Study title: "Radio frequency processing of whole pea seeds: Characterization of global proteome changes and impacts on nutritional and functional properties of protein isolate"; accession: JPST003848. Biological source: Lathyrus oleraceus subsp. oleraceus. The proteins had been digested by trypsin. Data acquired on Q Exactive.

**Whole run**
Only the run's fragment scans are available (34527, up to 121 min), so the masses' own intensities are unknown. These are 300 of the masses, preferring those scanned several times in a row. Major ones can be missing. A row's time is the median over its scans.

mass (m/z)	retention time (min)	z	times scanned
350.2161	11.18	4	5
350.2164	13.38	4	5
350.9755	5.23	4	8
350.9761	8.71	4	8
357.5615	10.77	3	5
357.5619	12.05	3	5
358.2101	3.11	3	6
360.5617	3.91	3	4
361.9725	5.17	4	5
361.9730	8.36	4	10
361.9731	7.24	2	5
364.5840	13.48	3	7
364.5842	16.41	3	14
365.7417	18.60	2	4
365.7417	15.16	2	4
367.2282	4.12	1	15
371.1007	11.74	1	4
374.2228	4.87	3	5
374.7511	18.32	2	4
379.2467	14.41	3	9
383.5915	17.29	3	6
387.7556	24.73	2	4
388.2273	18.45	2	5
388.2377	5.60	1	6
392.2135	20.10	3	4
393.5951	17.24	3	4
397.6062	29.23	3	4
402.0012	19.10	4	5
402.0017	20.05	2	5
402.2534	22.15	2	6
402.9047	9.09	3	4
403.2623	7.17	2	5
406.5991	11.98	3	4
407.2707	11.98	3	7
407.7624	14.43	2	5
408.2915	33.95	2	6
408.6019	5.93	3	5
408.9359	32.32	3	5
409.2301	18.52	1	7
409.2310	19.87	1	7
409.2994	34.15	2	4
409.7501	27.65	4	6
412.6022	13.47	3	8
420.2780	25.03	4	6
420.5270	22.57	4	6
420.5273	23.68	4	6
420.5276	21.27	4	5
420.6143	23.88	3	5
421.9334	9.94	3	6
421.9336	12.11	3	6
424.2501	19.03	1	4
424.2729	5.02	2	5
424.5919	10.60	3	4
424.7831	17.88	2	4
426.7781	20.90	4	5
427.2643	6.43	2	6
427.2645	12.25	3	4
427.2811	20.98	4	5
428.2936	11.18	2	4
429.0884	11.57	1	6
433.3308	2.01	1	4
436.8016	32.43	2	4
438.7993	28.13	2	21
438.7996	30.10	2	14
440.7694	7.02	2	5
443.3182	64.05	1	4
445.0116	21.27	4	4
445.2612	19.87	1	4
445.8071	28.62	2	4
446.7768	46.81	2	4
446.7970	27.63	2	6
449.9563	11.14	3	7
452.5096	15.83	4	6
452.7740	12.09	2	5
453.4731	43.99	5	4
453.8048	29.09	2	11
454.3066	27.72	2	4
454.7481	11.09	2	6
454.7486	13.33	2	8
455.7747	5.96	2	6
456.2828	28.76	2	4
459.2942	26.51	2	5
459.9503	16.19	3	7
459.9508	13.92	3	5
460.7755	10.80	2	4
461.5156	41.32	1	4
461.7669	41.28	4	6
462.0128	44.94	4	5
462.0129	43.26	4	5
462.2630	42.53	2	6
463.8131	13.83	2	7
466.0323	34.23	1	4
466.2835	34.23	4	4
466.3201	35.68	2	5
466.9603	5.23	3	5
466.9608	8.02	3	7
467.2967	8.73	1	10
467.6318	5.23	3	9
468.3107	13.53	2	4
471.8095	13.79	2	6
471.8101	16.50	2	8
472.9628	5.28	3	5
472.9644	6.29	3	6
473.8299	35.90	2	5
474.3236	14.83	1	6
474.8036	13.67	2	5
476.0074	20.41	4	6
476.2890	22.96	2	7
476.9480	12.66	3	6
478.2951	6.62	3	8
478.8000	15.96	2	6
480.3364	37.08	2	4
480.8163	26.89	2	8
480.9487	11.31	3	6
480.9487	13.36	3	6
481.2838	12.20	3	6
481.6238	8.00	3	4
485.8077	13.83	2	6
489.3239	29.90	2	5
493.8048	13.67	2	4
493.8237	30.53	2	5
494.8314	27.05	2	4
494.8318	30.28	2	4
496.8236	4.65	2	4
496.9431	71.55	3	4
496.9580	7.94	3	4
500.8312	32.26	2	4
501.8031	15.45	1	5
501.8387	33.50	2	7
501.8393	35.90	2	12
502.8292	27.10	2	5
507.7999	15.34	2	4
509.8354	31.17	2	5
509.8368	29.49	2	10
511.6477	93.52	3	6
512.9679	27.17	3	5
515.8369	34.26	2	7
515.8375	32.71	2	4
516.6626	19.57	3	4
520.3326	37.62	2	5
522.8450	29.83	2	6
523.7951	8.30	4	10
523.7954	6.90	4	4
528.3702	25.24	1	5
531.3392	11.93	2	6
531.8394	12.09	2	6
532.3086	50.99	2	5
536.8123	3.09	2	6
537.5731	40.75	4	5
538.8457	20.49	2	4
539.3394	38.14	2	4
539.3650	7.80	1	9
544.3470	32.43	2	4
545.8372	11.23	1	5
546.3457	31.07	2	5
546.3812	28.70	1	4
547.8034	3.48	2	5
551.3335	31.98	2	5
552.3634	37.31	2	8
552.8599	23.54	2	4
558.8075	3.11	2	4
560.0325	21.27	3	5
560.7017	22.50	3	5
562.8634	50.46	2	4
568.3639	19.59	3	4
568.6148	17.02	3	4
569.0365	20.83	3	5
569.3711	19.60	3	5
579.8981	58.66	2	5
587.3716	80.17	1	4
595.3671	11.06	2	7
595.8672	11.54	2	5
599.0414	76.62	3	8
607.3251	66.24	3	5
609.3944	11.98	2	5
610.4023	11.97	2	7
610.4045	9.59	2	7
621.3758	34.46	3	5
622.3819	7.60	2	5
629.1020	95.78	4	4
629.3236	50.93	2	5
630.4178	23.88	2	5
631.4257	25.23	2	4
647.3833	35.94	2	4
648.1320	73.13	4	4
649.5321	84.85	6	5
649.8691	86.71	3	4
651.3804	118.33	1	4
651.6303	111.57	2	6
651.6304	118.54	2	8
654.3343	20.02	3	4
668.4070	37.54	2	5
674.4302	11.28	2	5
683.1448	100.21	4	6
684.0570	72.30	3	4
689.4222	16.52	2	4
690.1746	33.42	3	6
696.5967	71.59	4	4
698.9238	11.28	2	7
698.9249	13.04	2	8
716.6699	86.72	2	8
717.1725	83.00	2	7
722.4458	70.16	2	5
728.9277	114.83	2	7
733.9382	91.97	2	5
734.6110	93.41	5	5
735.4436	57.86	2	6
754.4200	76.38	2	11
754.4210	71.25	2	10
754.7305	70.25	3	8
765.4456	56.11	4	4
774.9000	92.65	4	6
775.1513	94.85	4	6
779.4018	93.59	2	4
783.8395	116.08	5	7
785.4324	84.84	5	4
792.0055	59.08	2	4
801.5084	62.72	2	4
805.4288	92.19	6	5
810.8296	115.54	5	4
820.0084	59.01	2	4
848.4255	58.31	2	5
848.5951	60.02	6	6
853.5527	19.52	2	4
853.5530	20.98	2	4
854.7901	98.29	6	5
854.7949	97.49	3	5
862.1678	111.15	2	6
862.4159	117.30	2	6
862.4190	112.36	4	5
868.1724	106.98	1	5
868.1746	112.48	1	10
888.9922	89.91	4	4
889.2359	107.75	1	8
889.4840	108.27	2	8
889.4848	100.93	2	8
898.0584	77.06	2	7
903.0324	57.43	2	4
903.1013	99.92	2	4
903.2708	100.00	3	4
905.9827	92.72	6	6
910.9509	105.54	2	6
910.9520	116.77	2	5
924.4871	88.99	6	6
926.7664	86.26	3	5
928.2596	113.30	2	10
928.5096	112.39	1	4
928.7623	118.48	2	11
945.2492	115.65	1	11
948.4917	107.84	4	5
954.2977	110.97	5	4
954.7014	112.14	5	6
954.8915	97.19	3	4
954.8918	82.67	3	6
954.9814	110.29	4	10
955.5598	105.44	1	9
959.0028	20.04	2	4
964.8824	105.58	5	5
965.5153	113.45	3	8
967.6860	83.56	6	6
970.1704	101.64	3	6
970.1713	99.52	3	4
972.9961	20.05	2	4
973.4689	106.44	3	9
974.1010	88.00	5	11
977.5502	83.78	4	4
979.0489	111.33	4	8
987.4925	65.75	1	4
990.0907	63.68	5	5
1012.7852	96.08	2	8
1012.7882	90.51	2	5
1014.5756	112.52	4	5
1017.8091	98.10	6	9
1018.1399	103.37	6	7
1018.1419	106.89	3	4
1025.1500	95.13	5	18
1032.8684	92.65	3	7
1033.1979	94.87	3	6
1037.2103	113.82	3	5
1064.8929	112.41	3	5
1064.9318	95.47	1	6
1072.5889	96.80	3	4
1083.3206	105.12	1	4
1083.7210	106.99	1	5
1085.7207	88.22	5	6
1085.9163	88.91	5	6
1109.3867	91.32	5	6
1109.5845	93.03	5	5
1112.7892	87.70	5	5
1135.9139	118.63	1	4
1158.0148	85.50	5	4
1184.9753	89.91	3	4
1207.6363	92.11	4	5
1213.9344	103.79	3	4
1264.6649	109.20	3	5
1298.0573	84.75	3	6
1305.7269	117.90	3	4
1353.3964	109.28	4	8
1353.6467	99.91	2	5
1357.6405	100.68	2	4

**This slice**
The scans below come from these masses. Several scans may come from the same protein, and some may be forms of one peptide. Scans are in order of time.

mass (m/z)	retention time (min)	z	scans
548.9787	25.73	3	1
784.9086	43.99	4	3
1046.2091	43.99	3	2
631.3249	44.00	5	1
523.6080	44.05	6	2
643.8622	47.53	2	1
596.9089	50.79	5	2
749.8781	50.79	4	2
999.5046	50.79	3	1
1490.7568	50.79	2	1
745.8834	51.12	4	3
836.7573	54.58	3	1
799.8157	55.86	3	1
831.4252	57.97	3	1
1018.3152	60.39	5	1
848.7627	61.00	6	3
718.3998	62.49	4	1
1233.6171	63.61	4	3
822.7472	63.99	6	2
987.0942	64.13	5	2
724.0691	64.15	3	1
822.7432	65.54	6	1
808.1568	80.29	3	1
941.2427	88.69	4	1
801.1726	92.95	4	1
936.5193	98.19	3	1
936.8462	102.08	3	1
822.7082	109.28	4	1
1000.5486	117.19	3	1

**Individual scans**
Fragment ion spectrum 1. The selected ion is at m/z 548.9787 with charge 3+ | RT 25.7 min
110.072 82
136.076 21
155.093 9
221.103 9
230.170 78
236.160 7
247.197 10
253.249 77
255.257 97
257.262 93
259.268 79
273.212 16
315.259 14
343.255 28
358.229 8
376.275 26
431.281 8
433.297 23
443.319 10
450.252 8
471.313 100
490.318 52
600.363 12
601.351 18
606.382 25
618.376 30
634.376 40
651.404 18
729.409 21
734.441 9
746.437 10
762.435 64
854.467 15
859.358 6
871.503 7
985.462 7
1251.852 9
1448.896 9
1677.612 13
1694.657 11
Labelled peaks: 376.275 -> y1 +K(+229.16), 433.297 -> y2 +G, 490.318 -> y3 +G, 618.376 -> y4 +Q, 746.437 -> y5 +Q, 343.255 -> b1 +(+229.16)-L, 471.313 -> b2 +Q, 634.376 -> b3 +Y, 762.435 -> b4 +Q, 450.252 -> b5++ +H, 600.363 -> y4-H2O, 601.351 -> y4-NH3, 729.409 -> y5-NH3, 315.259 -> a1, 443.319 -> a2, 606.382 -> a3, 734.441 -> a4, 110.072 -> Imm-H, 136.076 -> Imm-Y, 230.170 -> intact tag
Suggested sequence: (+229.16)-LQYQHQQGGK(+229.16) [secure, 99%]
Protein: Legumin A (LEGA, P02857)

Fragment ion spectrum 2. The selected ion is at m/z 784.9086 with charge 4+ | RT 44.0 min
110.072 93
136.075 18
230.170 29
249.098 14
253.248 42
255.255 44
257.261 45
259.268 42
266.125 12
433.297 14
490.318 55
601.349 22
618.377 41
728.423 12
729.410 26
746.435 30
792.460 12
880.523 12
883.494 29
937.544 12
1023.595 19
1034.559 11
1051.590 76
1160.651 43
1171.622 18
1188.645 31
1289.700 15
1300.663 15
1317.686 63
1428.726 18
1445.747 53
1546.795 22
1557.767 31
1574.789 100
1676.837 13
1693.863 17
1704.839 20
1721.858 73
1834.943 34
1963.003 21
Compared with scan 1, this peptide measures about 1491.69 Da heavier. The peaks in common include scan 1's y2, y3, y4 and y5. Shifted by that mass: scan 1's b1 to 1834.943 (b13 here), b2 to 1963.003 (b14 here).
Labelled peaks: 433.297 -> y2 +GK(+229.16), 490.318 -> y3 +G, 618.377 -> y4 +Q, 746.435 -> y5 +Q, 883.494 -> y6 +H, 880.523 -> b5, 937.544 -> b6 +G, 1051.590 -> b7 +N, 1188.645 -> b8 +H, 1317.686 -> b9 +E, 1445.747 -> b10 +Q, 1574.789 -> b11 +E, 1721.858 -> b12 +F, 1834.943 -> b13 +L, 1963.003 -> b14 +Q, 601.349 -> y4-NH3, 729.410 -> y5-NH3, 792.460 -> b4-NH3, 1034.559 -> b7-NH3, 1171.622 -> b8-NH3, 1300.663 -> b9-NH3, 1428.726 -> b10-NH3, 1557.767 -> b11-NH3, 1704.839 -> b12-NH3, 1023.595 -> a7, 1160.651 -> a8, 1289.700 -> a9, 1546.795 -> a11, 1693.863 -> a12, 266.125 -> internal QH, 110.072 -> Imm-H, 136.075 -> Imm-Y, 230.170 -> intact tag
Suggested sequence: (+229.16)-RFYLAGNHEQEFLQYQHQQGGK(+229.16) [secure, 99%]
Protein: Legumin A (LEGA, P02857)

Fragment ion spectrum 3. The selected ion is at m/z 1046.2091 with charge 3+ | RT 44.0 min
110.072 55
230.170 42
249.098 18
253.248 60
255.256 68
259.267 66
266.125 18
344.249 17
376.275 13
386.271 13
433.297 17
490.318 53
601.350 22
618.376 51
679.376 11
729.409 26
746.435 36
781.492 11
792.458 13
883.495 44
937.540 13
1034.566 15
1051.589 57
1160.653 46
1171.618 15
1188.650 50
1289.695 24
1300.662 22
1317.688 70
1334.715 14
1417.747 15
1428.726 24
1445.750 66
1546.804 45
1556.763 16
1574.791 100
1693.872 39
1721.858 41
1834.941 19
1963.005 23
Same neutral mass as scan 2, in a different charge state and at about the same time. Recurring here: that scan's b12, b13, b14, y2, y3, y4, y5 and y6.
Labelled peaks: 376.275 -> y1 +K(+229.16), 433.297 -> y2 +G, 490.318 -> y3 +G, 618.376 -> y4 +Q, 746.435 -> y5 +Q, 883.495 -> y6 +H, 386.271 -> b1 +(+229.16)-R, 937.540 -> b6, 1051.589 -> b7 +N, 1188.650 -> b8 +H, 1317.688 -> b9 +E, 1445.750 -> b10 +Q, 1574.791 -> b11 +E, 1721.858 -> b12 +F, 1834.941 -> b13 +L, 1963.005 -> b14 +Q, 601.350 -> y4-NH3, 729.409 -> y5-NH3, 679.376 -> b3-NH3, 792.458 -> b4-NH3, 1034.566 -> b7-NH3, 1171.618 -> b8-NH3, 1300.662 -> b9-NH3, 1428.726 -> b10-NH3, 1160.653 -> a8, 1289.695 -> a9, 1417.747 -> a10, 1546.804 -> a11, 1693.872 -> a12, 266.125 -> internal QH, 110.072 -> Imm-H, 230.170 -> intact tag
Suggested sequence: (+229.16)-RFYLAGNHEQEFLQYQHQQGGK(+229.16) [secure, 99%]
Protein: Legumin A (LEGA, P02857)

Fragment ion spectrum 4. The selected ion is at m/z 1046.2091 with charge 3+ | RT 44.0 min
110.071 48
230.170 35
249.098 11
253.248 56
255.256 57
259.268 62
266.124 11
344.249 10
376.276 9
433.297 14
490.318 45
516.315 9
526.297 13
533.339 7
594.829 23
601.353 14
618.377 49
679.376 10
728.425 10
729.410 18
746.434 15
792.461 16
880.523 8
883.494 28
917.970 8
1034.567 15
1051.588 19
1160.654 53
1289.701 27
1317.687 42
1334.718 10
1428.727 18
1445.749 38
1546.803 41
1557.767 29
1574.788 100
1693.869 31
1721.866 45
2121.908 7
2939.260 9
The same precursor as scan 3 and at about the same time. Shared peaks include scan 3's b11, b12, y1, y2, y3, y4, y5 and y6.
Labelled peaks: 376.276 -> y1 +K(+229.16), 433.297 -> y2 +G, 490.318 -> y3 +G, 618.377 -> y4 +Q, 746.434 -> y5 +Q, 883.494 -> y6 +H, 533.339 -> b2 +(+229.16)-RF, 880.523 -> b5 +YLA, 1051.588 -> b7 +GN, 526.297 -> b7++, 594.829 -> b8++ +H, 1317.687 -> b9 +E, 1445.749 -> b10 +Q, 1574.788 -> b11 +E, 1721.866 -> b12 +F, 917.970 -> b13++ +L, 601.353 -> y4-NH3, 729.410 -> y5-NH3, 516.315 -> b2-NH3, 679.376 -> b3-NH3, 792.461 -> b4-NH3, 1034.567 -> b7-NH3, 1428.727 -> b10-NH3, 1557.767 -> b11-NH3, 1289.701 -> a9, 1546.803 -> a11, 1693.869 -> a12, 266.124 -> internal QH, 110.071 -> Imm-H, 230.170 -> intact tag
Suggested sequence: (+229.16)-RFYLAGNHEQEFLQYQHQQGGK(+229.16) [secure, 99%]
Protein: Legumin A (LEGA, P02857)

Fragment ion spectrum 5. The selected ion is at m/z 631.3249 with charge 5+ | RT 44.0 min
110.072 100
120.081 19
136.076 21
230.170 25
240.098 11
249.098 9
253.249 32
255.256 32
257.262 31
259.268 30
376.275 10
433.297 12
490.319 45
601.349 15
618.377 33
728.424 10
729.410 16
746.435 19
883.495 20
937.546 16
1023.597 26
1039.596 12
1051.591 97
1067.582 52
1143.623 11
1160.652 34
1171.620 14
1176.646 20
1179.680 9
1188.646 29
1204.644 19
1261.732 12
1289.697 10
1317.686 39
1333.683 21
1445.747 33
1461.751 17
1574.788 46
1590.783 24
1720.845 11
Labelled peaks: 376.275 -> y1 +K(+229.16), 433.297 -> y2 +G, 490.319 -> y3 +G, 618.377 -> y4 +Q, 746.435 -> y5 +Q, 883.495 -> y6 +H, 937.546 -> b6, 1051.591 -> b7 +N, 1204.644 -> b8 +H(+15.99), 1333.683 -> b9 +E, 1461.751 -> b10 +Q, 1590.783 -> b11 +E, 601.349 -> y4-NH3, 729.410 -> y5-NH3, 1023.597 -> a7, 1176.646 -> a8, 110.072 -> Imm-H, 120.081 -> Imm-F, 136.076 -> Imm-Y, 230.170 -> intact tag
Suggested sequence: (+229.16)-RFYLAGNH(+15.99)EQEFLQYQHQQGGK(+229.16) [uncertain, 45%]
Protein: Legumin A (LEGA, P02857), if the peptide is right

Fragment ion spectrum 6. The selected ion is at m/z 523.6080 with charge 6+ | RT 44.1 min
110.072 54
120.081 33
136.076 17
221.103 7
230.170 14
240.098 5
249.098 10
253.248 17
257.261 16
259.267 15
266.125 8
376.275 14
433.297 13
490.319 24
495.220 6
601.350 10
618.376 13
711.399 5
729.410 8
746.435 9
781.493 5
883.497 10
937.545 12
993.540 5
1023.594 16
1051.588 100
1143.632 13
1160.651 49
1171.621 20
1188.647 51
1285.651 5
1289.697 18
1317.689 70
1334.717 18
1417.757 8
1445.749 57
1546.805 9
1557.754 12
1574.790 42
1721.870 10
The same neutral mass as scan 2, in a different charge state and at about the same time. The peaks in common include that scan's b10, b11, b12, y2, y3, y4, y5 and y6.
Labelled peaks: 376.275 -> y1 +K(+229.16), 433.297 -> y2 +G, 490.319 -> y3 +G, 618.376 -> y4 +Q, 746.435 -> y5 +Q, 883.497 -> y6 +H, 937.545 -> b6, 1051.588 -> b7 +N, 1188.647 -> b8 +H, 1317.689 -> b9 +E, 1445.749 -> b10 +Q, 1574.790 -> b11 +E, 1721.870 -> b12 +F, 601.350 -> y4-NH3, 729.410 -> y5-NH3, 1285.651 -> y9-NH3, 1171.621 -> b8-NH3, 1557.754 -> b11-NH3, 1023.594 -> a7, 1160.651 -> a8, 1289.697 -> a9, 1417.757 -> a10, 1546.805 -> a11, 266.125 -> internal QH, 110.072 -> Imm-H, 120.081 -> Imm-F, 136.076 -> Imm-Y, 230.170 -> intact tag
Suggested sequence: (+229.16)-RFYLAGNHEQEFLQYQHQQGGK(+229.16) [secure, 99%]
Protein: Legumin A (LEGA, P02857)

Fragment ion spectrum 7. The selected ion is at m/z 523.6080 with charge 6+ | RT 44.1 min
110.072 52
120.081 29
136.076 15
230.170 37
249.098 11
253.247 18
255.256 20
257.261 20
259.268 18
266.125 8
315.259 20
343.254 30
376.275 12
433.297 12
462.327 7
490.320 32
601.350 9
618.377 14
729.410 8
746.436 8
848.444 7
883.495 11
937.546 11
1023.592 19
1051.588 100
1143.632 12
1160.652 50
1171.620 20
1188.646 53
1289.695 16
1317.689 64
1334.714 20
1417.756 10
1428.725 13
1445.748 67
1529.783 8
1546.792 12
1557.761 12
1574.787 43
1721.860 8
Same precursor as scan 6 and at about the same time. The peaks in common include scan 6's b11, b12, y1, y2, y3, y4, y5 and y6.
Labelled peaks: 376.275 -> y1 +K(+229.16), 433.297 -> y2 +G, 490.320 -> y3 +G, 618.377 -> y4 +Q, 746.436 -> y5 +Q, 883.495 -> y6 +H, 937.546 -> b6, 1051.588 -> b7 +N, 1188.646 -> b8 +H, 1317.689 -> b9 +E, 1445.748 -> b10 +Q, 1574.787 -> b11 +E, 1721.860 -> b12 +F, 601.350 -> y4-NH3, 729.410 -> y5-NH3, 1171.620 -> b8-NH3, 1428.725 -> b10-NH3, 1557.761 -> b11-NH3, 1023.592 -> a7, 1160.652 -> a8, 1289.695 -> a9, 1417.756 -> a10, 1546.792 -> a11, 266.125 -> internal QH, 110.072 -> Imm-H, 120.081 -> Imm-F, 136.076 -> Imm-Y, 230.170 -> intact tag
Suggested sequence: (+229.16)-RFYLAGNHEQEFLQYQHQQGGK(+229.16) [secure, 99%]
Protein: Legumin A (LEGA, P02857)

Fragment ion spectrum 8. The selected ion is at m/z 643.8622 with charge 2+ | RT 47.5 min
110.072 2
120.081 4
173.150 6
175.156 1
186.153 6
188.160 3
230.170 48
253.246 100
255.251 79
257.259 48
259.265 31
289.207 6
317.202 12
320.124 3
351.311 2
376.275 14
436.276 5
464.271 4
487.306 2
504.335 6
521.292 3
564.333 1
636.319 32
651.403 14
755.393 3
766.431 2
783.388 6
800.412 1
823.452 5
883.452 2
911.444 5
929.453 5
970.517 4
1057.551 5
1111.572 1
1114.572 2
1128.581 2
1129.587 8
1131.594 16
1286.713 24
Labelled peaks: 376.275 -> y1 +K(+229.16), 504.335 -> y2 +Q, 651.403 -> y3 +F, 766.431 -> y4 +D, 823.452 -> y5 +G, 970.517 -> y6 +F, 317.202 -> b1 +(+229.16)-S, 464.271 -> b2 +F, 521.292 -> b3 +G, 636.319 -> b4 +D, 783.388 -> b5 +F, 911.444 -> b6 +Q, 487.306 -> y2-NH3, 289.207 -> a1, 436.276 -> a2, 755.393 -> a5, 883.452 -> a6, 1286.713 -> precursor, 320.124 -> internal FGD, 120.081 -> Imm-F, 230.170 -> intact tag
Suggested sequence: (+229.16)-SFGDFQK(+229.16) [secure, 99%]
Protein: transketolase (KIW84_066448, A0A9D4WI64)

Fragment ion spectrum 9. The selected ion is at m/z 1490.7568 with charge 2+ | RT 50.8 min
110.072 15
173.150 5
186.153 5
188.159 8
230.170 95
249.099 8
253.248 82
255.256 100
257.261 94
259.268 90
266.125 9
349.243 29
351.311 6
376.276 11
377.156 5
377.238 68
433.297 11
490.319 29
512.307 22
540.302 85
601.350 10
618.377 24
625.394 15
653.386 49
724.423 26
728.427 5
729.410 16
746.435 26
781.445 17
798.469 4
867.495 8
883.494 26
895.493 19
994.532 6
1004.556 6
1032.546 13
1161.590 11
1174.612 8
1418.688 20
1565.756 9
Against scan 6, the neutral mass is about 156.11 Da lighter. Shared peaks include scan 6's y1, y2, y3, y4, y5 and y6. Shifted by that mass: scan 6's b6 to 781.445 (b5 here), b7 to 895.493 (b6 here), b8 to 1032.546 (b7 here), b9 to 1161.590 (b8 here), b11 to 1418.688 (b10 here).
Labelled peaks: 376.276 -> y1 +K(+229.16), 433.297 -> y2 +G, 490.319 -> y3 +G, 618.377 -> y4 +Q, 746.435 -> y5 +Q, 883.494 -> y6 +H, 1174.612 -> y8 +YQ, 377.238 -> b1 +(+229.16)-F, 540.302 -> b2 +Y, 653.386 -> b3 +L, 724.423 -> b4 +A, 781.445 -> b5 +G, 895.493 -> b6 +N, 1032.546 -> b7 +H, 1161.590 -> b8 +E, 1418.688 -> b10 +QE, 1565.756 -> b11 +F, 601.350 -> y4-NH3, 729.410 -> y5-NH3, 994.532 -> y7-NH3, 349.243 -> a1, 512.307 -> a2, 625.394 -> a3, 867.495 -> a6, 1004.556 -> a7, 266.125 -> internal QH, 110.072 -> Imm-H, 230.170 -> intact tag
Suggested sequence: (+229.16)-FYLAGNHEQEFLQYQHQQGGK(+229.16) [secure, 99%]
Protein: Legumin A (LEGA, P02857)

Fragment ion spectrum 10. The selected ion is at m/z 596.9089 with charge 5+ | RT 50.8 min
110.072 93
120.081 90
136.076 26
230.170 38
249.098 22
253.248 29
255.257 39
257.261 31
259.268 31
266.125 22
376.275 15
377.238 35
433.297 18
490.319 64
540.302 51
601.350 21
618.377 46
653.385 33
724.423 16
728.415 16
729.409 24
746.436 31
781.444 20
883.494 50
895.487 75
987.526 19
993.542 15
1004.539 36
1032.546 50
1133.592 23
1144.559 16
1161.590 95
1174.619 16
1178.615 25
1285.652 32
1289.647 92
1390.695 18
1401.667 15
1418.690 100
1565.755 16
The same neutral mass as scan 9, in a different charge state and at about the same time. Recurring here: scan 9's b11, y1, y2, y3, y4, y5, y6 and y8.
Labelled peaks: 376.275 -> y1 +K(+229.16), 433.297 -> y2 +G, 490.319 -> y3 +G, 618.377 -> y4 +Q, 746.436 -> y5 +Q, 883.494 -> y6 +H, 1174.619 -> y8 +YQ, 377.238 -> b1 +(+229.16)-F, 540.302 -> b2 +Y, 653.385 -> b3 +L, 724.423 -> b4 +A, 781.444 -> b5 +G, 895.487 -> b6 +N, 1032.546 -> b7 +H, 1161.590 -> b8 +E, 1289.647 -> b9 +Q, 1418.690 -> b10 +E, 1565.755 -> b11 +F, 601.350 -> y4-NH3, 729.409 -> y5-NH3, 1285.652 -> y9-NH3, 1144.559 -> b8-NH3, 1401.667 -> b10-NH3, 1133.592 -> a8, 1390.695 -> a10, 266.125 -> internal QH, 110.072 -> Imm-H, 120.081 -> Imm-F, 136.076 -> Imm-Y, 230.170 -> intact tag
Suggested sequence: (+229.16)-FYLAGNHEQEFLQYQHQQGGK(+229.16) [secure, 99%]
Protein: Legumin A (LEGA, P02857)

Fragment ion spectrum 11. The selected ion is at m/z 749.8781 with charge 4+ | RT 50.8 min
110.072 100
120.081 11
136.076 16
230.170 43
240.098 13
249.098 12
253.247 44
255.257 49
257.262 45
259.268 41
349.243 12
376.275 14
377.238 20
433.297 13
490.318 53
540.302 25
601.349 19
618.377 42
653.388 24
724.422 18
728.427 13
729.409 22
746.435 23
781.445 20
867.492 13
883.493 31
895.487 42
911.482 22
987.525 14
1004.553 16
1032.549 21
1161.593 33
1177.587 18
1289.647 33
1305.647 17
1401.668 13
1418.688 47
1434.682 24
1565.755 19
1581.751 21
Labelled peaks: no assignments
Suggested sequence: not identified

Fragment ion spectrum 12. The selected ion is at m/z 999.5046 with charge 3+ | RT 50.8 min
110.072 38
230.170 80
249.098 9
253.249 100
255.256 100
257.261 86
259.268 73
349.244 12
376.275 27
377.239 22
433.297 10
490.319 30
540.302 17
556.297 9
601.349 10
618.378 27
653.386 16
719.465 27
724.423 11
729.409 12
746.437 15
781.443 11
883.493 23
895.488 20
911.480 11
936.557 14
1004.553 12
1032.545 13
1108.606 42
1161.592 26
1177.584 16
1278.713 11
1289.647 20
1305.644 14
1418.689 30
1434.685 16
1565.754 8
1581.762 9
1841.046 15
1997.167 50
Labelled peaks: no assignments
Suggested sequence: unidentified

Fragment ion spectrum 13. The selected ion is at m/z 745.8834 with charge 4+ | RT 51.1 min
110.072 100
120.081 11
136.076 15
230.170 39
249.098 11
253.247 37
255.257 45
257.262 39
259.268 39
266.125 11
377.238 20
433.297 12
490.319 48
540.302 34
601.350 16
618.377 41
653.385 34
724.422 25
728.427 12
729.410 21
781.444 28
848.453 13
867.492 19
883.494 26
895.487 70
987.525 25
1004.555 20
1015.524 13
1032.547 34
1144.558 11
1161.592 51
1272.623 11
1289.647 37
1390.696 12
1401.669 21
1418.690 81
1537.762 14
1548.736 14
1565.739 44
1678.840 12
Same neutral mass as scan 10, at another charge and at about the same time. The peaks in common include scan 10's b7, b8, b9, b10, y2, y3, y4 and y6.
Labelled peaks: 433.297 -> y2 +GK(+229.16), 490.319 -> y3 +G, 618.377 -> y4 +Q, 883.494 -> y6 +HQ, 377.238 -> b1 +(+229.16)-F, 540.302 -> b2 +Y, 653.385 -> b3 +L, 724.422 -> b4 +A, 781.444 -> b5 +G, 895.487 -> b6 +N, 1032.547 -> b7 +H, 1161.592 -> b8 +E, 1289.647 -> b9 +Q, 1418.690 -> b10 +E, 1678.840 -> b12 +FL, 601.350 -> y4-NH3, 729.410 -> y5-NH3, 1015.524 -> b7-NH3, 1144.558 -> b8-NH3, 1272.623 -> b9-NH3, 1401.669 -> b10-NH3, 1548.736 -> b11-NH3, 867.492 -> a6, 1004.555 -> a7, 1390.696 -> a10, 266.125 -> internal QH, 110.072 -> Imm-H, 120.081 -> Imm-F, 136.076 -> Imm-Y, 230.170 -> intact tag
Suggested sequence: (+229.16)-FYLAGNHEQEFLQYQHQQGGK(+229.16) [secure, 99%]
Protein: Legumin A (LEGA, P02857)

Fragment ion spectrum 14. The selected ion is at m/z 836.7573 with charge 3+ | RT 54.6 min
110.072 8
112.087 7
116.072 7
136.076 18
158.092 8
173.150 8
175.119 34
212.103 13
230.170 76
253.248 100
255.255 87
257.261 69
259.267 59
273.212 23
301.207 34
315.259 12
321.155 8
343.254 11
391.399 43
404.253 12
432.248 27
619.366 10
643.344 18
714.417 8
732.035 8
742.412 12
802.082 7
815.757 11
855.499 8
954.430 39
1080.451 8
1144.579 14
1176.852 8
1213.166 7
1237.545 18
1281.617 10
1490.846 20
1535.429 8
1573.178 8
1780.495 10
Labelled peaks: 175.119 -> y1 +R, 954.430 -> y9, 1237.545 -> y12 +PAD, 301.207 -> b1 +(+229.16)-A, 432.248 -> b2 +M, 643.344 -> b4 +PN, 742.412 -> b5 +V, 855.499 -> b6 +L, 158.092 -> y1-NH3, 321.155 -> y2-NH3, 1490.846 -> b12-CH4SO, 273.212 -> a1, 404.253 -> a2, 714.417 -> a5, 112.087 -> Imm-R-NH3, 136.076 -> Imm-Y, 230.170 -> intact tag
Suggested sequence: (+229.16)-AMPNVLM(+15.99)LRPADGNETAGSYR [probable, 90%]
Protein: transketolase (KIW84_066448, A0A9D4WI64)

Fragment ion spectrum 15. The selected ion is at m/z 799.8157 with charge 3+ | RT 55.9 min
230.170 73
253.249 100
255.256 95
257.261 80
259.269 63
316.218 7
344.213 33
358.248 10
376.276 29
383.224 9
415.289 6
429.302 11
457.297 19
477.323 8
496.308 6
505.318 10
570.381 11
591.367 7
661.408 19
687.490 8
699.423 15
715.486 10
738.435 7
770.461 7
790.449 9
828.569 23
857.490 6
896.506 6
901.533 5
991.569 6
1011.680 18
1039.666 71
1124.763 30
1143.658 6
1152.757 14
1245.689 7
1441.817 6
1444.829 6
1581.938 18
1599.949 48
Labelled peaks: 376.276 -> y1 +K(+229.16), 505.318 -> y2 +E, 661.408 -> y4 +GV, 790.449 -> y5 +E, 1245.689 -> y10, 715.486 -> b2 +(+229.16)-QK(+229.16), 358.248 -> b2++, 828.569 -> b3 +L, 1039.666 -> b5 +PN, 1152.757 -> b6 +L, 687.490 -> a2, 230.170 -> intact tag
Suggested sequence: (+229.16)-QK(+229.16)LPNLPGTSIEGVEK(+229.16) [secure, 99%]
Protein: transketolase (KIW84_066448, A0A9D4WI64)

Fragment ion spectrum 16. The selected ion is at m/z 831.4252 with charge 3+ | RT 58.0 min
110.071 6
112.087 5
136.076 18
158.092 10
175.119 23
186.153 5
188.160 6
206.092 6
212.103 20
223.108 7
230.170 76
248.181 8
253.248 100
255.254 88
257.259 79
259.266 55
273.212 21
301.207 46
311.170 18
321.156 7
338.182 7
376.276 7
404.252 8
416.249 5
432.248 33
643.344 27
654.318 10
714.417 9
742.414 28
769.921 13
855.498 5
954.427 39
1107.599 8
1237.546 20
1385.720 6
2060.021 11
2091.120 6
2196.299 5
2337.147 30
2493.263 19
Against scan 14, this peptide measures about 16.00 Da lighter. Recurring here: that scan's b1, b2, b4, b5, b6, y1, y9 and y12.
Labelled peaks: 175.119 -> y1 +R, 338.182 -> y2 +Y, 654.318 -> y6, 954.427 -> y9 +GNE, 1237.546 -> y12 +PAD, 301.207 -> b1 +(+229.16)-A, 432.248 -> b2 +M, 643.344 -> b4 +PN, 742.414 -> b5 +V, 855.498 -> b6 +L, 769.921 -> b12++, 158.092 -> y1-NH3, 321.156 -> y2-NH3, 273.212 -> a1, 404.252 -> a2, 714.417 -> a5, 311.170 -> internal PNV, 112.087 -> Imm-R-NH3, 136.076 -> Imm-Y, 230.170 -> intact tag
Suggested sequence: (+229.16)-AMPNVLMLRPADGNETAGSYR [secure, 99%]
Protein: transketolase (KIW84_066448, A0A9D4WI64)

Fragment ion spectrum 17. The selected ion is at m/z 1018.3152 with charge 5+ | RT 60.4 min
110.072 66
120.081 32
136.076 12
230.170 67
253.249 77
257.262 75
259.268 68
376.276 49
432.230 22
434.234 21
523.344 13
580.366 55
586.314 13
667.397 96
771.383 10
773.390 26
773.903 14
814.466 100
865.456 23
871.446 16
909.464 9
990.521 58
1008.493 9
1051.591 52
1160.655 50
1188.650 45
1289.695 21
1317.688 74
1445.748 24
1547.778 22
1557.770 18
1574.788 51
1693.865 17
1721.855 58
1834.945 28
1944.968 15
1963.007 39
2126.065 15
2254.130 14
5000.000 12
Relative to scan 3, this peptide measures about 1950.93 Da heavier. Shared peaks include scan 3's b8, b9, b10, b11, b12, b13, b14 and y1.
Labelled peaks: 376.276 -> y1 +K(+229.16), 523.344 -> y2 +F, 580.366 -> y3 +G, 667.397 -> y4 +S, 814.466 -> y5 +F, 1051.591 -> b7, 1188.650 -> b8 +H, 1317.688 -> b9 +E, 1445.748 -> b10 +Q, 1574.788 -> b11 +E, 1721.855 -> b12 +F, 1834.945 -> b13 +L, 1963.007 -> b14 +Q, 2126.065 -> b15 +Y, 2254.130 -> b16 +Q, 586.314 -> b8-NH3++, 1557.770 -> b11-NH3, 909.464 -> b13-NH3++, 1160.655 -> a8, 1289.695 -> a9, 1693.865 -> a12, 110.072 -> Imm-H, 120.081 -> Imm-F, 136.076 -> Imm-Y, 230.170 -> intact tag
Suggested sequence: (+229.16)-RFYLAGNHEQEFLQYQHQQGGK(+229.16)QEQENEGNNIFSGFK(+229.16) [probable, 90%]
Protein: Legumin A (LEGA, P02857)

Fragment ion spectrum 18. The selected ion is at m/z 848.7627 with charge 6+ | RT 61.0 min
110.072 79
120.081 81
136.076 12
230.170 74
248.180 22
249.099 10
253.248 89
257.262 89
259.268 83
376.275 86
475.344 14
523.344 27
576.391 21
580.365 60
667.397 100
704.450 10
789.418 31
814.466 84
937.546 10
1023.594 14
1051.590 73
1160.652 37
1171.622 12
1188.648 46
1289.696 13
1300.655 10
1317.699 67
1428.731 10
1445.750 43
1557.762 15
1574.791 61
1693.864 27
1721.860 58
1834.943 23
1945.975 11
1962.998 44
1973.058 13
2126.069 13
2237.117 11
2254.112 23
The same neutral mass as scan 17, in a different charge state. Recurring here: that scan's b14, b15, b16, y1, y2, y3, y4 and y5.
Labelled peaks: 376.275 -> y1 +K(+229.16), 523.344 -> y2 +F, 580.365 -> y3 +G, 667.397 -> y4 +S, 814.466 -> y5 +F, 937.546 -> b6, 1051.590 -> b7 +N, 1188.648 -> b8 +H, 1317.699 -> b9 +E, 1445.750 -> b10 +Q, 1574.791 -> b11 +E, 1721.860 -> b12 +F, 1834.943 -> b13 +L, 1962.998 -> b14 +Q, 2126.069 -> b15 +Y, 2254.112 -> b16 +Q, 1171.622 -> b8-NH3, 1428.731 -> b10-NH3, 1557.762 -> b11-NH3, 1945.975 -> b14-NH3, 1023.594 -> a7, 1160.652 -> a8, 1289.696 -> a9, 1693.864 -> a12, 110.072 -> Imm-H, 120.081 -> Imm-F, 136.076 -> Imm-Y, 230.170 -> intact tag
Suggested sequence: (+229.16)-RFYLAGNHEQEFLQYQHQQGGK(+229.16)QEQENEGNNIFSGFK(+229.16) [probable, 90%]
Protein: Legumin A (LEGA, P02857)

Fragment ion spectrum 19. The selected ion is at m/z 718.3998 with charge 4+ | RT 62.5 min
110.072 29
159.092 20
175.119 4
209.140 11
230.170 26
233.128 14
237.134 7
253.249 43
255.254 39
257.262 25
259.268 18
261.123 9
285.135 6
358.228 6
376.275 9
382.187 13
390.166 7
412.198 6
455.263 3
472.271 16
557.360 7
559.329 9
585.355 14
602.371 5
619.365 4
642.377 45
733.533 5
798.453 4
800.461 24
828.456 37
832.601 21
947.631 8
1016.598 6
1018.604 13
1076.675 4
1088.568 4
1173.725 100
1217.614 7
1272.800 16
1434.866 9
Labelled peaks: 376.275 -> y1 +K(+229.16), 733.533 -> y2 +K(+229.16), 832.601 -> y3 +V, 947.631 -> y4 +D, 1076.675 -> y5 +E, 1173.725 -> y6 +P, 1272.800 -> y7 +V, 358.228 -> b1 +(+229.16)-Q, 472.271 -> b2 +N, 585.355 -> b3 +L, 642.377 -> b4 +G, 828.456 -> b5 +W, 1088.568 -> b7 +PY, 1217.614 -> b8 +E, 557.360 -> a3, 800.461 -> a5, 209.140 -> internal HV-CO, 233.128 -> internal PY-CO, 237.134 -> internal HV, 261.123 -> internal PY, 285.135 -> internal FH, 382.187 -> internal PFH, 390.166 -> internal PYE, 798.453 -> internal PEDVK(+229.16), 110.072 -> Imm-H, 159.092 -> Imm-W, 230.170 -> intact tag
Suggested sequence: (+229.16)-QNLGWPYEPFHVPEDVK(+229.16)K(+229.16) [secure, 99%]
Protein: transketolase (KIW84_066448, A0A9D4WI64)

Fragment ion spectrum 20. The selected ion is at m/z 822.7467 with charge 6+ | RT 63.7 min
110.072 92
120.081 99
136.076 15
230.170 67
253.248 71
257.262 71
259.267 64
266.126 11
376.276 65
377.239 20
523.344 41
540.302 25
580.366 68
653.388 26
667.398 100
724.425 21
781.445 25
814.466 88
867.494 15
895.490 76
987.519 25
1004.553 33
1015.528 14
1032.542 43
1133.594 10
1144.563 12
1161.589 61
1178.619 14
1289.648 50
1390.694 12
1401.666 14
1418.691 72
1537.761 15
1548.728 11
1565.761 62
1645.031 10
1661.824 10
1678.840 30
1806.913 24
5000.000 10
Relative to scan 18, the neutral mass is about 156.10 Da lighter. The peaks in common include that scan's y1, y2, y3, y4 and y5. Shifted by that mass: scan 18's b6 to 781.445 (b5 here), b7 to 895.490 (b6 here), b8 to 1032.542 (b7 here), b9 to 1161.589 (b8 here), b10 to 1289.648 (b9 here).
Labelled peaks: 376.276 -> y1 +K(+229.16), 523.344 -> y2 +F, 580.366 -> y3 +G, 667.398 -> y4 +S, 814.466 -> y5 +F, 377.239 -> b1 +(+229.16)-F, 540.302 -> b2 +Y, 653.388 -> b3 +L, 724.425 -> b4 +A, 781.445 -> b5 +G, 895.490 -> b6 +N, 1032.542 -> b7 +H, 1161.589 -> b8 +E, 1289.648 -> b9 +Q, 1418.691 -> b10 +E, 1565.761 -> b11 +F, 1678.840 -> b12 +L, 1806.913 -> b13 +Q, 1015.528 -> b7-NH3, 1144.563 -> b8-NH3, 1401.666 -> b10-NH3, 1548.728 -> b11-NH3, 1661.824 -> b12-NH3, 867.494 -> a6, 1004.553 -> a7, 1133.594 -> a8, 1390.694 -> a10, 1537.761 -> a11, 266.126 -> internal QH, 110.072 -> Imm-H, 120.081 -> Imm-F, 136.076 -> Imm-Y, 230.170 -> intact tag
Suggested sequence: (+229.16)-FYLAGNHEQEFLQYQHQQGGK(+229.16)QEQENEGNNIFSGFK(+229.16) [secure, 99%]
Protein: Legumin A (LEGA, P02857)

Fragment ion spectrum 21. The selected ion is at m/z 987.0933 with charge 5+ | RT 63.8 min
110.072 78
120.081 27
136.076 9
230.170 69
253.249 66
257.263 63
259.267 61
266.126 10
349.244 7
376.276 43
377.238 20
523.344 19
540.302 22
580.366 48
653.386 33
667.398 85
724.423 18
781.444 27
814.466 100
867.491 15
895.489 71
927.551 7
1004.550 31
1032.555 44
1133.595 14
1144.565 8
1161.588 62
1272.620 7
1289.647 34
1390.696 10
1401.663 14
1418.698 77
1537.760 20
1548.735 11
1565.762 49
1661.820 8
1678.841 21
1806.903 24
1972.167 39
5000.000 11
Same neutral mass as scan 20, at another charge and at about the same time. Recurring here: that scan's b11, b12, b13, y1, y2, y3, y4 and y5.
Labelled peaks: 376.276 -> y1 +K(+229.16), 523.344 -> y2 +F, 580.366 -> y3 +G, 667.398 -> y4 +S, 814.466 -> y5 +F, 927.551 -> y6 +I, 377.238 -> b1 +(+229.16)-F, 540.302 -> b2 +Y, 653.386 -> b3 +L, 724.423 -> b4 +A, 781.444 -> b5 +G, 895.489 -> b6 +N, 1032.555 -> b7 +H, 1161.588 -> b8 +E, 1289.647 -> b9 +Q, 1418.698 -> b10 +E, 1565.762 -> b11 +F, 1678.841 -> b12 +L, 1806.903 -> b13 +Q, 1144.565 -> b8-NH3, 1272.620 -> b9-NH3, 1401.663 -> b10-NH3, 1548.735 -> b11-NH3, 1661.820 -> b12-NH3, 349.244 -> a1, 867.491 -> a6, 1004.550 -> a7, 1133.595 -> a8, 1390.696 -> a10, 1537.760 -> a11, 266.126 -> internal QH, 110.072 -> Imm-H, 120.081 -> Imm-F, 136.076 -> Imm-Y, 230.170 -> intact tag
Suggested sequence: (+229.16)-FYLAGNHEQEFLQYQHQQGGK(+229.16)QEQENEGNNIFSGFK(+229.16) [secure, 99%]
Protein: Legumin A (LEGA, P02857)

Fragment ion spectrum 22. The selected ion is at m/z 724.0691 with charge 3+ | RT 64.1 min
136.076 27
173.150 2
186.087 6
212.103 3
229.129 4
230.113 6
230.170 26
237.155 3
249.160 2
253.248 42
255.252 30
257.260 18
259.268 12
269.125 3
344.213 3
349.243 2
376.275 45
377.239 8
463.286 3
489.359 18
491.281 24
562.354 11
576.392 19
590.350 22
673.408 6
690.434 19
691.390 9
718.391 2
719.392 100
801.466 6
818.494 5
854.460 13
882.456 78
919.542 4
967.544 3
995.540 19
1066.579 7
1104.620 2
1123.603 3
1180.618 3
Labelled peaks: 376.275 -> y1 +K(+229.16), 489.359 -> y2 +I, 576.392 -> y3 +S, 690.434 -> y4 +N, 818.494 -> y5 +Q, 919.542 -> y6 +T, 1104.620 -> y9 +GGA, 377.239 -> b1 +(+229.16)-F, 491.281 -> b2 +N, 590.350 -> b3 +V, 719.392 -> b4 +E, 882.456 -> b5 +Y, 995.540 -> b6 +I, 1066.579 -> b7 +A, 1123.603 -> b8 +G, 1180.618 -> b9 +G, 673.408 -> y4-NH3, 801.466 -> y5-NH3, 349.243 -> a1, 463.286 -> a2, 562.354 -> a3, 854.460 -> a5, 967.544 -> a6, 718.391 -> precursor-NH3+++, 186.087 -> internal AGG, 212.103 -> internal TQ-H2O, 230.113 -> internal TQ, 136.076 -> Imm-Y, 230.170 -> intact tag
Suggested sequence: (+229.16)-FNVEYIAGGATQNSIK(+229.16) [secure, 99%]
Protein: Adenosine kinase (KIW84_061963, A0A9D5A7P3)

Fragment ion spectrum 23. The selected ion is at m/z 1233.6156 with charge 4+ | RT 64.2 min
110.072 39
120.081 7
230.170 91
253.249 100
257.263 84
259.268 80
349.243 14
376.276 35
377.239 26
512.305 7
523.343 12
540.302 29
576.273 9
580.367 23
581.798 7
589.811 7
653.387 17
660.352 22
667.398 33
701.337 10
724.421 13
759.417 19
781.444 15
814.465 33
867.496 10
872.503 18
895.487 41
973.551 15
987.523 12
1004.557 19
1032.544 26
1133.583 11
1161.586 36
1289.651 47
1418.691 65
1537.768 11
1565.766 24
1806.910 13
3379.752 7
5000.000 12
Same neutral mass as scan 21, in a different charge state and at about the same time. The peaks in common include scan 21's b10, b11, b13, y1, y2, y3, y4 and y5.
Labelled peaks: 376.276 -> y1 +K(+229.16), 523.343 -> y2 +F, 580.367 -> y3 +G, 667.398 -> y4 +S, 814.465 -> y5 +F, 377.239 -> b1 +(+229.16)-F, 540.302 -> b2 +Y, 653.387 -> b3 +L, 724.421 -> b4 +A, 781.444 -> b5 +G, 895.487 -> b6 +N, 1032.544 -> b7 +H, 1161.586 -> b8 +E, 1289.651 -> b9 +Q, 1418.691 -> b10 +E, 1565.766 -> b11 +F, 1806.910 -> b13 +LQ, 701.337 -> b10-NH3++, 349.243 -> a1, 512.305 -> a2, 867.496 -> a6, 1004.557 -> a7, 1537.768 -> a11, 110.072 -> Imm-H, 120.081 -> Imm-F, 230.170 -> intact tag
Suggested sequence: (+229.16)-FYLAGNHEQEFLQYQHQQGGK(+229.16)QEQENEGNNIFSGFK(+229.16) [probable, 90%]
Protein: Legumin A (LEGA, P02857)

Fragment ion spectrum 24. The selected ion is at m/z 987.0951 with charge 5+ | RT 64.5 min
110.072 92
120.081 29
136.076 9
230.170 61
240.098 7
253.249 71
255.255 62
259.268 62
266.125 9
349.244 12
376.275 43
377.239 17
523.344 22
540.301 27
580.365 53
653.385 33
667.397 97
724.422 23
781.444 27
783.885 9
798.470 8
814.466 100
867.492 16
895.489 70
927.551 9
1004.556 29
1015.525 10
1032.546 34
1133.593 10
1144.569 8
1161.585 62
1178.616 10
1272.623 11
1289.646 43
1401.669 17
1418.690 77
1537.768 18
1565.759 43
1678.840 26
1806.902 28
The same neutral mass as scan 20, in a different charge state. The peaks in common include that scan's b11, b12, b13, y1, y2, y3, y4 and y5.
Labelled peaks: 376.275 -> y1 +K(+229.16), 523.344 -> y2 +F, 580.365 -> y3 +G, 667.397 -> y4 +S, 814.466 -> y5 +F, 927.551 -> y6 +I, 377.239 -> b1 +(+229.16)-F, 540.301 -> b2 +Y, 653.385 -> b3 +L, 724.422 -> b4 +A, 781.444 -> b5 +G, 895.489 -> b6 +N, 1032.546 -> b7 +H, 1161.585 -> b8 +E, 1289.646 -> b9 +Q, 1418.690 -> b10 +E, 1565.759 -> b11 +F, 1678.840 -> b12 +L, 1806.902 -> b13 +Q, 783.885 -> y12-H2O++, 1015.525 -> b7-NH3, 1144.569 -> b8-NH3, 1272.623 -> b9-NH3, 1401.669 -> b10-NH3, 349.244 -> a1, 867.492 -> a6, 1004.556 -> a7, 1133.593 -> a8, 1537.768 -> a11, 266.125 -> internal QH, 110.072 -> Imm-H, 120.081 -> Imm-F, 136.076 -> Imm-Y, 230.170 -> intact tag
Suggested sequence: (+229.16)-FYLAGNHEQEFLQYQHQQGGK(+229.16)QEQENEGNNIFSGFK(+229.16) [secure, 99%]
Protein: Legumin A (LEGA, P02857)

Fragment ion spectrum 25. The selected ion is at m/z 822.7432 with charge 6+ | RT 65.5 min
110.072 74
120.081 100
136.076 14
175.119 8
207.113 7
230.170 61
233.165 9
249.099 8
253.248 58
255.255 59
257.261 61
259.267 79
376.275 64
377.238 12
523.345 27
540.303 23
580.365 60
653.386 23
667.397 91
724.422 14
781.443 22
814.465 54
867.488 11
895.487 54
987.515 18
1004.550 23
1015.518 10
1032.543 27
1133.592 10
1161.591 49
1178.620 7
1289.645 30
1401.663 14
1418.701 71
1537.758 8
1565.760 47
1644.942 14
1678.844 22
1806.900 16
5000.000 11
The same neutral mass as scan 21, in a different charge state, but 2 min later. Recurring here: scan 21's b11, b12, b13, y1, y2, y3, y4 and y5.
Labelled peaks: 376.275 -> y1 +K(+229.16), 523.345 -> y2 +F, 580.365 -> y3 +G, 667.397 -> y4 +S, 814.465 -> y5 +F, 377.238 -> b1 +(+229.16)-F, 540.303 -> b2 +Y, 653.386 -> b3 +L, 724.422 -> b4 +A, 781.443 -> b5 +G, 895.487 -> b6 +N, 1032.543 -> b7 +H, 1161.591 -> b8 +E, 1289.645 -> b9 +Q, 1418.701 -> b10 +E, 1565.760 -> b11 +F, 1678.844 -> b12 +L, 1806.900 -> b13 +Q, 1015.518 -> b7-NH3, 1401.663 -> b10-NH3, 867.488 -> a6, 1004.550 -> a7, 1133.592 -> a8, 1537.758 -> a11, 110.072 -> Imm-H, 120.081 -> Imm-F, 136.076 -> Imm-Y, 230.170 -> intact tag
Suggested sequence: (+229.16)-FYLAGNHEQEFLQYQHQQGGK(+229.16)QEQENEGNNIFSGFK(+229.16) [secure, 99%]
Protein: Legumin A (LEGA, P02857)

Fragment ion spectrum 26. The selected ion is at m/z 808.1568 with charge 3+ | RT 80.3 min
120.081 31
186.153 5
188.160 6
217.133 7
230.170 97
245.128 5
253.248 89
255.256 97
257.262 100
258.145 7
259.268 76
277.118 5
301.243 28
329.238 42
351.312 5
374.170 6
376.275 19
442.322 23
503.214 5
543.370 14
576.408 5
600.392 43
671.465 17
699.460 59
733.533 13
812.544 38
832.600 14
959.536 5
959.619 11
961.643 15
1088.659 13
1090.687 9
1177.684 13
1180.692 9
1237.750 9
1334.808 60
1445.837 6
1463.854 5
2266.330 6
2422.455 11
Labelled peaks: 376.275 -> y1 +K(+229.16), 733.533 -> y2 +K(+229.16), 832.600 -> y3 +V, 961.643 -> y4 +E, 1090.687 -> y5 +E, 1237.750 -> y6 +F, 1334.808 -> y7 +P, 1463.854 -> y8 +E, 329.238 -> b1 +(+229.16)-V, 442.322 -> b2 +L, 543.370 -> b3 +T, 600.392 -> b4 +G, 699.460 -> b5 +V, 812.544 -> b6 +L, 959.619 -> b7 +F, 1088.659 -> b8 +E, 1445.837 -> y8-H2O, 301.243 -> a1, 671.465 -> a5, 2422.455 -> precursor, 217.133 -> internal PF-CO, 245.128 -> internal PF, 258.145 -> internal TGV, 277.118 -> internal FE, 374.170 -> internal FEP, 503.214 -> internal EPFE, 959.536 -> internal PFEEVK(+229.16), 120.081 -> Imm-F, 230.170 -> intact tag
Suggested sequence: (+229.16)-VLTGVLFEPFEEVK(+229.16)K(+229.16) [secure, 99%]
Protein: Ferritin (KIW84_021040, A0A9D4YB96)

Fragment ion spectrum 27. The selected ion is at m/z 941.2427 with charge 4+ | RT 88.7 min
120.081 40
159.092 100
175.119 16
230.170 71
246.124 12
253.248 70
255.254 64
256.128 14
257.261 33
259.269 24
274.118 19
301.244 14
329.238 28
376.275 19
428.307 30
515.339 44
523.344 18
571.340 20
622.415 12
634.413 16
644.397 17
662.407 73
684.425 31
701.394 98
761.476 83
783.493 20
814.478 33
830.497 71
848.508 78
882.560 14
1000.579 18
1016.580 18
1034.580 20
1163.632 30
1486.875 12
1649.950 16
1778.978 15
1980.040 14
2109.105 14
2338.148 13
Labelled peaks: 175.119 -> y1 +R, 701.394 -> y7, 814.478 -> y8 +L, 1000.579 -> y10 +SV, 1486.875 -> y12 +K(+229.16)E, 1649.950 -> y13 +Y, 1778.978 -> y14 +E, 2109.105 -> y17 +QSD, 329.238 -> b1 +(+229.16)-V, 428.307 -> b2 +V, 515.339 -> b3 +S, 662.407 -> b4 +F, 761.476 -> b5 +V, 848.508 -> b6 +S, 1034.580 -> b7 +W, 1163.632 -> b8 +E, 644.397 -> b4-H2O, 830.497 -> b6-H2O, 1016.580 -> b7-H2O, 301.244 -> a1, 634.413 -> a4, 246.124 -> internal SW-CO, 256.128 -> internal PAS, 274.118 -> internal SW, 120.081 -> Imm-F, 159.092 -> Imm-W, 230.170 -> intact tag
Suggested sequence: (+229.16)-VVSFVSWELFDDQSDEYK(+229.16)ESVLPASVTAR [secure, 99%]
Protein: transketolase (KIW84_066448, A0A9D4WI64)

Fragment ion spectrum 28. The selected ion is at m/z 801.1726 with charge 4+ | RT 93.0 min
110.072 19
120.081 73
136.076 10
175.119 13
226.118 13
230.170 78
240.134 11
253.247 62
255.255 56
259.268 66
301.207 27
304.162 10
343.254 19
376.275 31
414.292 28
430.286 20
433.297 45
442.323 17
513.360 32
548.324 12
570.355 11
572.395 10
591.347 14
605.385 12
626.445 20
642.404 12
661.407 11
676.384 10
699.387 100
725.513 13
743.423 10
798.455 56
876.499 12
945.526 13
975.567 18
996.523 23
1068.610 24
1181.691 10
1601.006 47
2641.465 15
Labelled peaks: 376.275 -> y1 +K(+229.16), 433.297 -> y2 +G, 570.355 -> y3 +H, 343.254 -> b1 +(+229.16)-I, 442.323 -> b2 +V, 605.385 -> b3 +Y, 996.523 -> b6 +FED, 240.134 -> internal APA, 110.072 -> Imm-H, 120.081 -> Imm-F, 136.076 -> Imm-Y, 230.170 -> intact tag
Suggested sequence: (+229.16)-IVYFEDMNEGLESAPAAFVGLFHGK(+229.16) at M+2 [probable, 85%]
Protein: Enoyl reductase (ER) domain-containing protein (KIW84_036265, A0A9D4Y3R0)

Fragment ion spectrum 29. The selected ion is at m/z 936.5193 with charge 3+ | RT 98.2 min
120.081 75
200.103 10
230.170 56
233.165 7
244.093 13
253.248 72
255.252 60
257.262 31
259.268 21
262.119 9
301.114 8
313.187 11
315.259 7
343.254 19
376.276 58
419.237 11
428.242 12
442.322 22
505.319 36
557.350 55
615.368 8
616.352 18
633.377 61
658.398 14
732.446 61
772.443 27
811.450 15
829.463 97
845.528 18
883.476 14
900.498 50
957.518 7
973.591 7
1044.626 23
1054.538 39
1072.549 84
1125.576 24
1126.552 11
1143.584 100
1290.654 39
Labelled peaks: 376.276 -> y1 +K(+229.16), 505.319 -> y2 +E, 633.377 -> y3 +Q, 732.446 -> y4 +V, 845.528 -> y5 +L, 973.591 -> y6 +Q, 1044.626 -> y7 +A, 343.254 -> b1 +(+229.16)-L, 442.322 -> b2 +V, 557.350 -> b3 +D, 658.398 -> b4 +T, 772.443 -> b5 +N, 829.463 -> b6 +G, 900.498 -> b7 +A, 957.518 -> b8 +G, 1072.549 -> b9 +D, 1143.584 -> b10 +A, 1290.654 -> b11 +F, 615.368 -> y3-H2O, 616.352 -> y3-NH3, 811.450 -> b6-H2O, 883.476 -> b7-NH3, 1054.538 -> b9-H2O, 1125.576 -> b10-H2O, 1126.552 -> b10-NH3, 315.259 -> a1, 200.103 -> internal AQ, 244.093 -> internal AGD, 262.119 -> internal GGF, 301.114 -> internal GAGD, 313.187 -> internal LAQ, 120.081 -> Imm-F, 230.170 -> intact tag
Suggested sequence: (+229.16)-LVDTNGAGDAFVGGFLAQLVQEK(+229.16) [secure, 99%]
Protein: Adenosine kinase (KIW84_061963, A0A9D5A7P3)

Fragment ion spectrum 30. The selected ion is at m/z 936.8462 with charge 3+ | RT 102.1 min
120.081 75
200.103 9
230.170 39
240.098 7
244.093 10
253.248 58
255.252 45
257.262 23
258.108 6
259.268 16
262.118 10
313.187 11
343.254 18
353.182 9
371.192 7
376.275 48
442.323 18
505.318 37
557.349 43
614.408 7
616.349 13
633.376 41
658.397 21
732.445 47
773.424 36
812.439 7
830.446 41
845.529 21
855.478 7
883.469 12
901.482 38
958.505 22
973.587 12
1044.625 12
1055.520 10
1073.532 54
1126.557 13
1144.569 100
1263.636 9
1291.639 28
Relative to scan 29, the neutral mass is about 0.98 Da heavier. The peaks in common include that scan's b4, y1, y2, y3, y4, y5, y6 and y7. Moved by the same mass: scan 29's b5 to 773.424, b6 to 830.446, b7 to 901.482, b8 to 958.505, b9 to 1073.532.
Labelled peaks: 376.275 -> y1 +K(+229.16), 505.318 -> y2 +E, 633.376 -> y3 +Q, 732.445 -> y4 +V, 845.529 -> y5 +L, 973.587 -> y6 +Q, 1044.625 -> y7 +A, 343.254 -> b1 +(+229.16)-L, 442.323 -> b2 +V, 557.349 -> b3 +D, 658.397 -> b4 +T, 773.424 -> b5 +N(+0.98), 830.446 -> b6 +G, 901.482 -> b7 +A, 958.505 -> b8 +G, 1073.532 -> b9 +D, 1144.569 -> b10 +A, 1291.639 -> b11 +F, 616.349 -> y3-NH3, 812.439 -> b6-H2O, 883.469 -> b7-H2O, 1055.520 -> b9-H2O, 1126.557 -> b10-H2O, 1263.636 -> a11, 200.103 -> internal AQ, 240.098 -> internal QE-H2O, 244.093 -> internal N(+0.98)GA, 258.108 -> internal QE, 262.118 -> internal GGF, 313.187 -> internal LAQ, 120.081 -> Imm-F, 230.170 -> intact tag
Suggested sequence: (+229.16)-LVDTN(+0.98)GAGDAFVGGFLAQLVQEK(+229.16) [secure, 99%]
Protein: Adenosine kinase (KIW84_061963, A0A9D5A7P3)

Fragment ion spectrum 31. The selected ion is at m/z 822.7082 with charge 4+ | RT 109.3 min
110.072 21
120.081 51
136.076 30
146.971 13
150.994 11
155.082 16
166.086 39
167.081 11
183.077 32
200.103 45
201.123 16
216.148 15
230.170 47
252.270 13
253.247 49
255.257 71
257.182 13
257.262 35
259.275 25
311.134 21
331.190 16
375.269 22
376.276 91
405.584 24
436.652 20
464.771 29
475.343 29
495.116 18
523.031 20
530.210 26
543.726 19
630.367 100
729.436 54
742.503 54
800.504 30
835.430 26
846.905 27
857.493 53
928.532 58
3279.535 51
Labelled peaks: 376.276 -> y1 +K(+229.16), 475.343 -> y2 +V, 742.503 -> y5 +GPL, 630.367 -> b4, 729.436 -> b5 +V, 857.493 -> b6 +Q, 928.532 -> b7 +A, 530.210 -> internal PSTED, 120.081 -> Imm-F, 230.170 -> intact tag
Suggested sequence: (+229.16)-GTELVQAIADSLFTLPSTEDIDGPLVK(+229.16) [probable, 90%]
Protein: Ribosome biogenesis regulatory protein (KIW84_020177, A0A9D5B710)

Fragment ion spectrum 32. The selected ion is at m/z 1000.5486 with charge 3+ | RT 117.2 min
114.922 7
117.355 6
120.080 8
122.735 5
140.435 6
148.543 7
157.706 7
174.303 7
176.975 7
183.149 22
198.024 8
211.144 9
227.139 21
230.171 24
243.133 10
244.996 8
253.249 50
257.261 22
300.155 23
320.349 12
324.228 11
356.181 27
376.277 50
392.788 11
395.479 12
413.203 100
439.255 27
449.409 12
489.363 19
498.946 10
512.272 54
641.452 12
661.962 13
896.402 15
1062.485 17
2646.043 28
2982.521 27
Labelled peaks: 376.277 -> y1 +K(+229.16), 489.363 -> y2 +L, 227.139 -> b2 +(+42.01)-AL, 356.181 -> b3 +E, 413.203 -> b4 +G, 512.272 -> b5 +V, 300.155 -> internal LEG, 324.228 -> internal PLL, 439.255 -> internal PLLD, 120.080 -> Imm-F, 230.171 -> intact tag
Suggested sequence: (+42.01)-ALEGVLLGMGNPLLDISAVVDEDFLK(+229.16) [uncertain, 60%]
Protein: Adenosine kinase (KIW84_061963, A0A9D5A7P3), if the peptide is right

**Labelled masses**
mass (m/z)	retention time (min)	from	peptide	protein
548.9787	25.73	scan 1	(+229.16)-LQYQHQQGGK(+229.16)	LEGA
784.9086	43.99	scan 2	(+229.16)-RFYLAGNHEQEFLQYQHQQGGK(+229.16)	LEGA
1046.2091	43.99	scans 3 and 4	(+229.16)-RFYLAGNHEQEFLQYQHQQGGK(+229.16)	LEGA
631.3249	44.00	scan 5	(+229.16)-RFYLAGNH(+15.99)EQEFLQYQHQQGGK(+229.16) (only a guess)	LEGA, if the peptide is right
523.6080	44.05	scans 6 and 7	(+229.16)-RFYLAGNHEQEFLQYQHQQGGK(+229.16)	LEGA
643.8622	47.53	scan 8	(+229.16)-SFGDFQK(+229.16)	transketolase (A0A9D4WI64)
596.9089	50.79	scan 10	(+229.16)-FYLAGNHEQEFLQYQHQQGGK(+229.16)	LEGA
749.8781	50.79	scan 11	no label	-
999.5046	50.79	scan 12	no label	-
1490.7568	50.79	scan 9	(+229.16)-FYLAGNHEQEFLQYQHQQGGK(+229.16)	LEGA
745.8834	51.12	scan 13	(+229.16)-FYLAGNHEQEFLQYQHQQGGK(+229.16)	LEGA
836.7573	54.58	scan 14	(+229.16)-AMPNVLM(+15.99)LRPADGNETAGSYR	transketolase (A0A9D4WI64)
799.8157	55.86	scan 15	(+229.16)-QK(+229.16)LPNLPGTSIEGVEK(+229.16)	transketolase (A0A9D4WI64)
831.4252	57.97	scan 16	(+229.16)-AMPNVLMLRPADGNETAGSYR	transketolase (A0A9D4WI64)
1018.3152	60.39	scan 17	(+229.16)-RFYLAGNHEQEFLQYQHQQGGK(+229.16)QEQENEGNNIFSGFK(+229.16)	LEGA
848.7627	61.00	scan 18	(+229.16)-RFYLAGNHEQEFLQYQHQQGGK(+229.16)QEQENEGNNIFSGFK(+229.16)	LEGA
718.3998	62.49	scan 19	(+229.16)-QNLGWPYEPFHVPEDVK(+229.16)K(+229.16)	transketolase (A0A9D4WI64)
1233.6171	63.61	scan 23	(+229.16)-FYLAGNHEQEFLQYQHQQGGK(+229.16)QEQENEGNNIFSGFK(+229.16)	LEGA
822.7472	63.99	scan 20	(+229.16)-FYLAGNHEQEFLQYQHQQGGK(+229.16)QEQENEGNNIFSGFK(+229.16)	LEGA
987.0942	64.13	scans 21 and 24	(+229.16)-FYLAGNHEQEFLQYQHQQGGK(+229.16)QEQENEGNNIFSGFK(+229.16)	LEGA
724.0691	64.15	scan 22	(+229.16)-FNVEYIAGGATQNSIK(+229.16)	Adenosine kinase (A0A9D5A7P3)
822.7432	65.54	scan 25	(+229.16)-FYLAGNHEQEFLQYQHQQGGK(+229.16)QEQENEGNNIFSGFK(+229.16)	LEGA
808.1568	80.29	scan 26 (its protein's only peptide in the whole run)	(+229.16)-VLTGVLFEPFEEVK(+229.16)K(+229.16)	Ferritin (A0A9D4YB96) (rests on one peptide)
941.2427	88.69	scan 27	(+229.16)-VVSFVSWELFDDQSDEYK(+229.16)ESVLPASVTAR	transketolase (A0A9D4WI64)
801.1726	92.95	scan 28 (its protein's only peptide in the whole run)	(+229.16)-IVYFEDMNEGLESAPAAFVGLFHGK(+229.16) at M+2	Enoyl reductase (ER) domain-containing protein (A0A9D4Y3R0) (rests on one peptide)
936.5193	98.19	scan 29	(+229.16)-LVDTNGAGDAFVGGFLAQLVQEK(+229.16)	Adenosine kinase (A0A9D5A7P3)
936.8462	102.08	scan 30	(+229.16)-LVDTN(+0.98)GAGDAFVGGFLAQLVQEK(+229.16)	Adenosine kinase (A0A9D5A7P3)
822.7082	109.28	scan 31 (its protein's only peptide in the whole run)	(+229.16)-GTELVQAIADSLFTLPSTEDIDGPLVK(+229.16)	Ribosome biogenesis regulatory protein (A0A9D5B710) (rests on one peptide)
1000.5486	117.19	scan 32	(+42.01)-ALEGVLLGMGNPLLDISAVVDEDFLK(+229.16) (uncertain)	Adenosine kinase (A0A9D5A7P3), if the peptide is right

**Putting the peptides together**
- Scans 1, 2, 3, 4, 6, 7, 9, 10, 13, 17, 18, 20, 21, 23, 24 and 25: 5 peptides of Legumin A (LEGA, P02857). These scans cover residues 180-216 of its 517 residues. Scan 5 may belong here too.
- Scans 8, 14, 15, 16, 19 and 27: 5 peptides of transketolase (KIW84_066448, A0A9D4WI64). These scans cover residues 349-366, 463-469, 557-577, 594-609 and 653-681 of its 739 residues.
- Scans 22, 29 and 30: 2 peptides of Adenosine kinase (KIW84_061963, A0A9D5A7P3). These scans cover residues 54-69 and 288-310 of its 341 residues. Scan 32 may belong here too.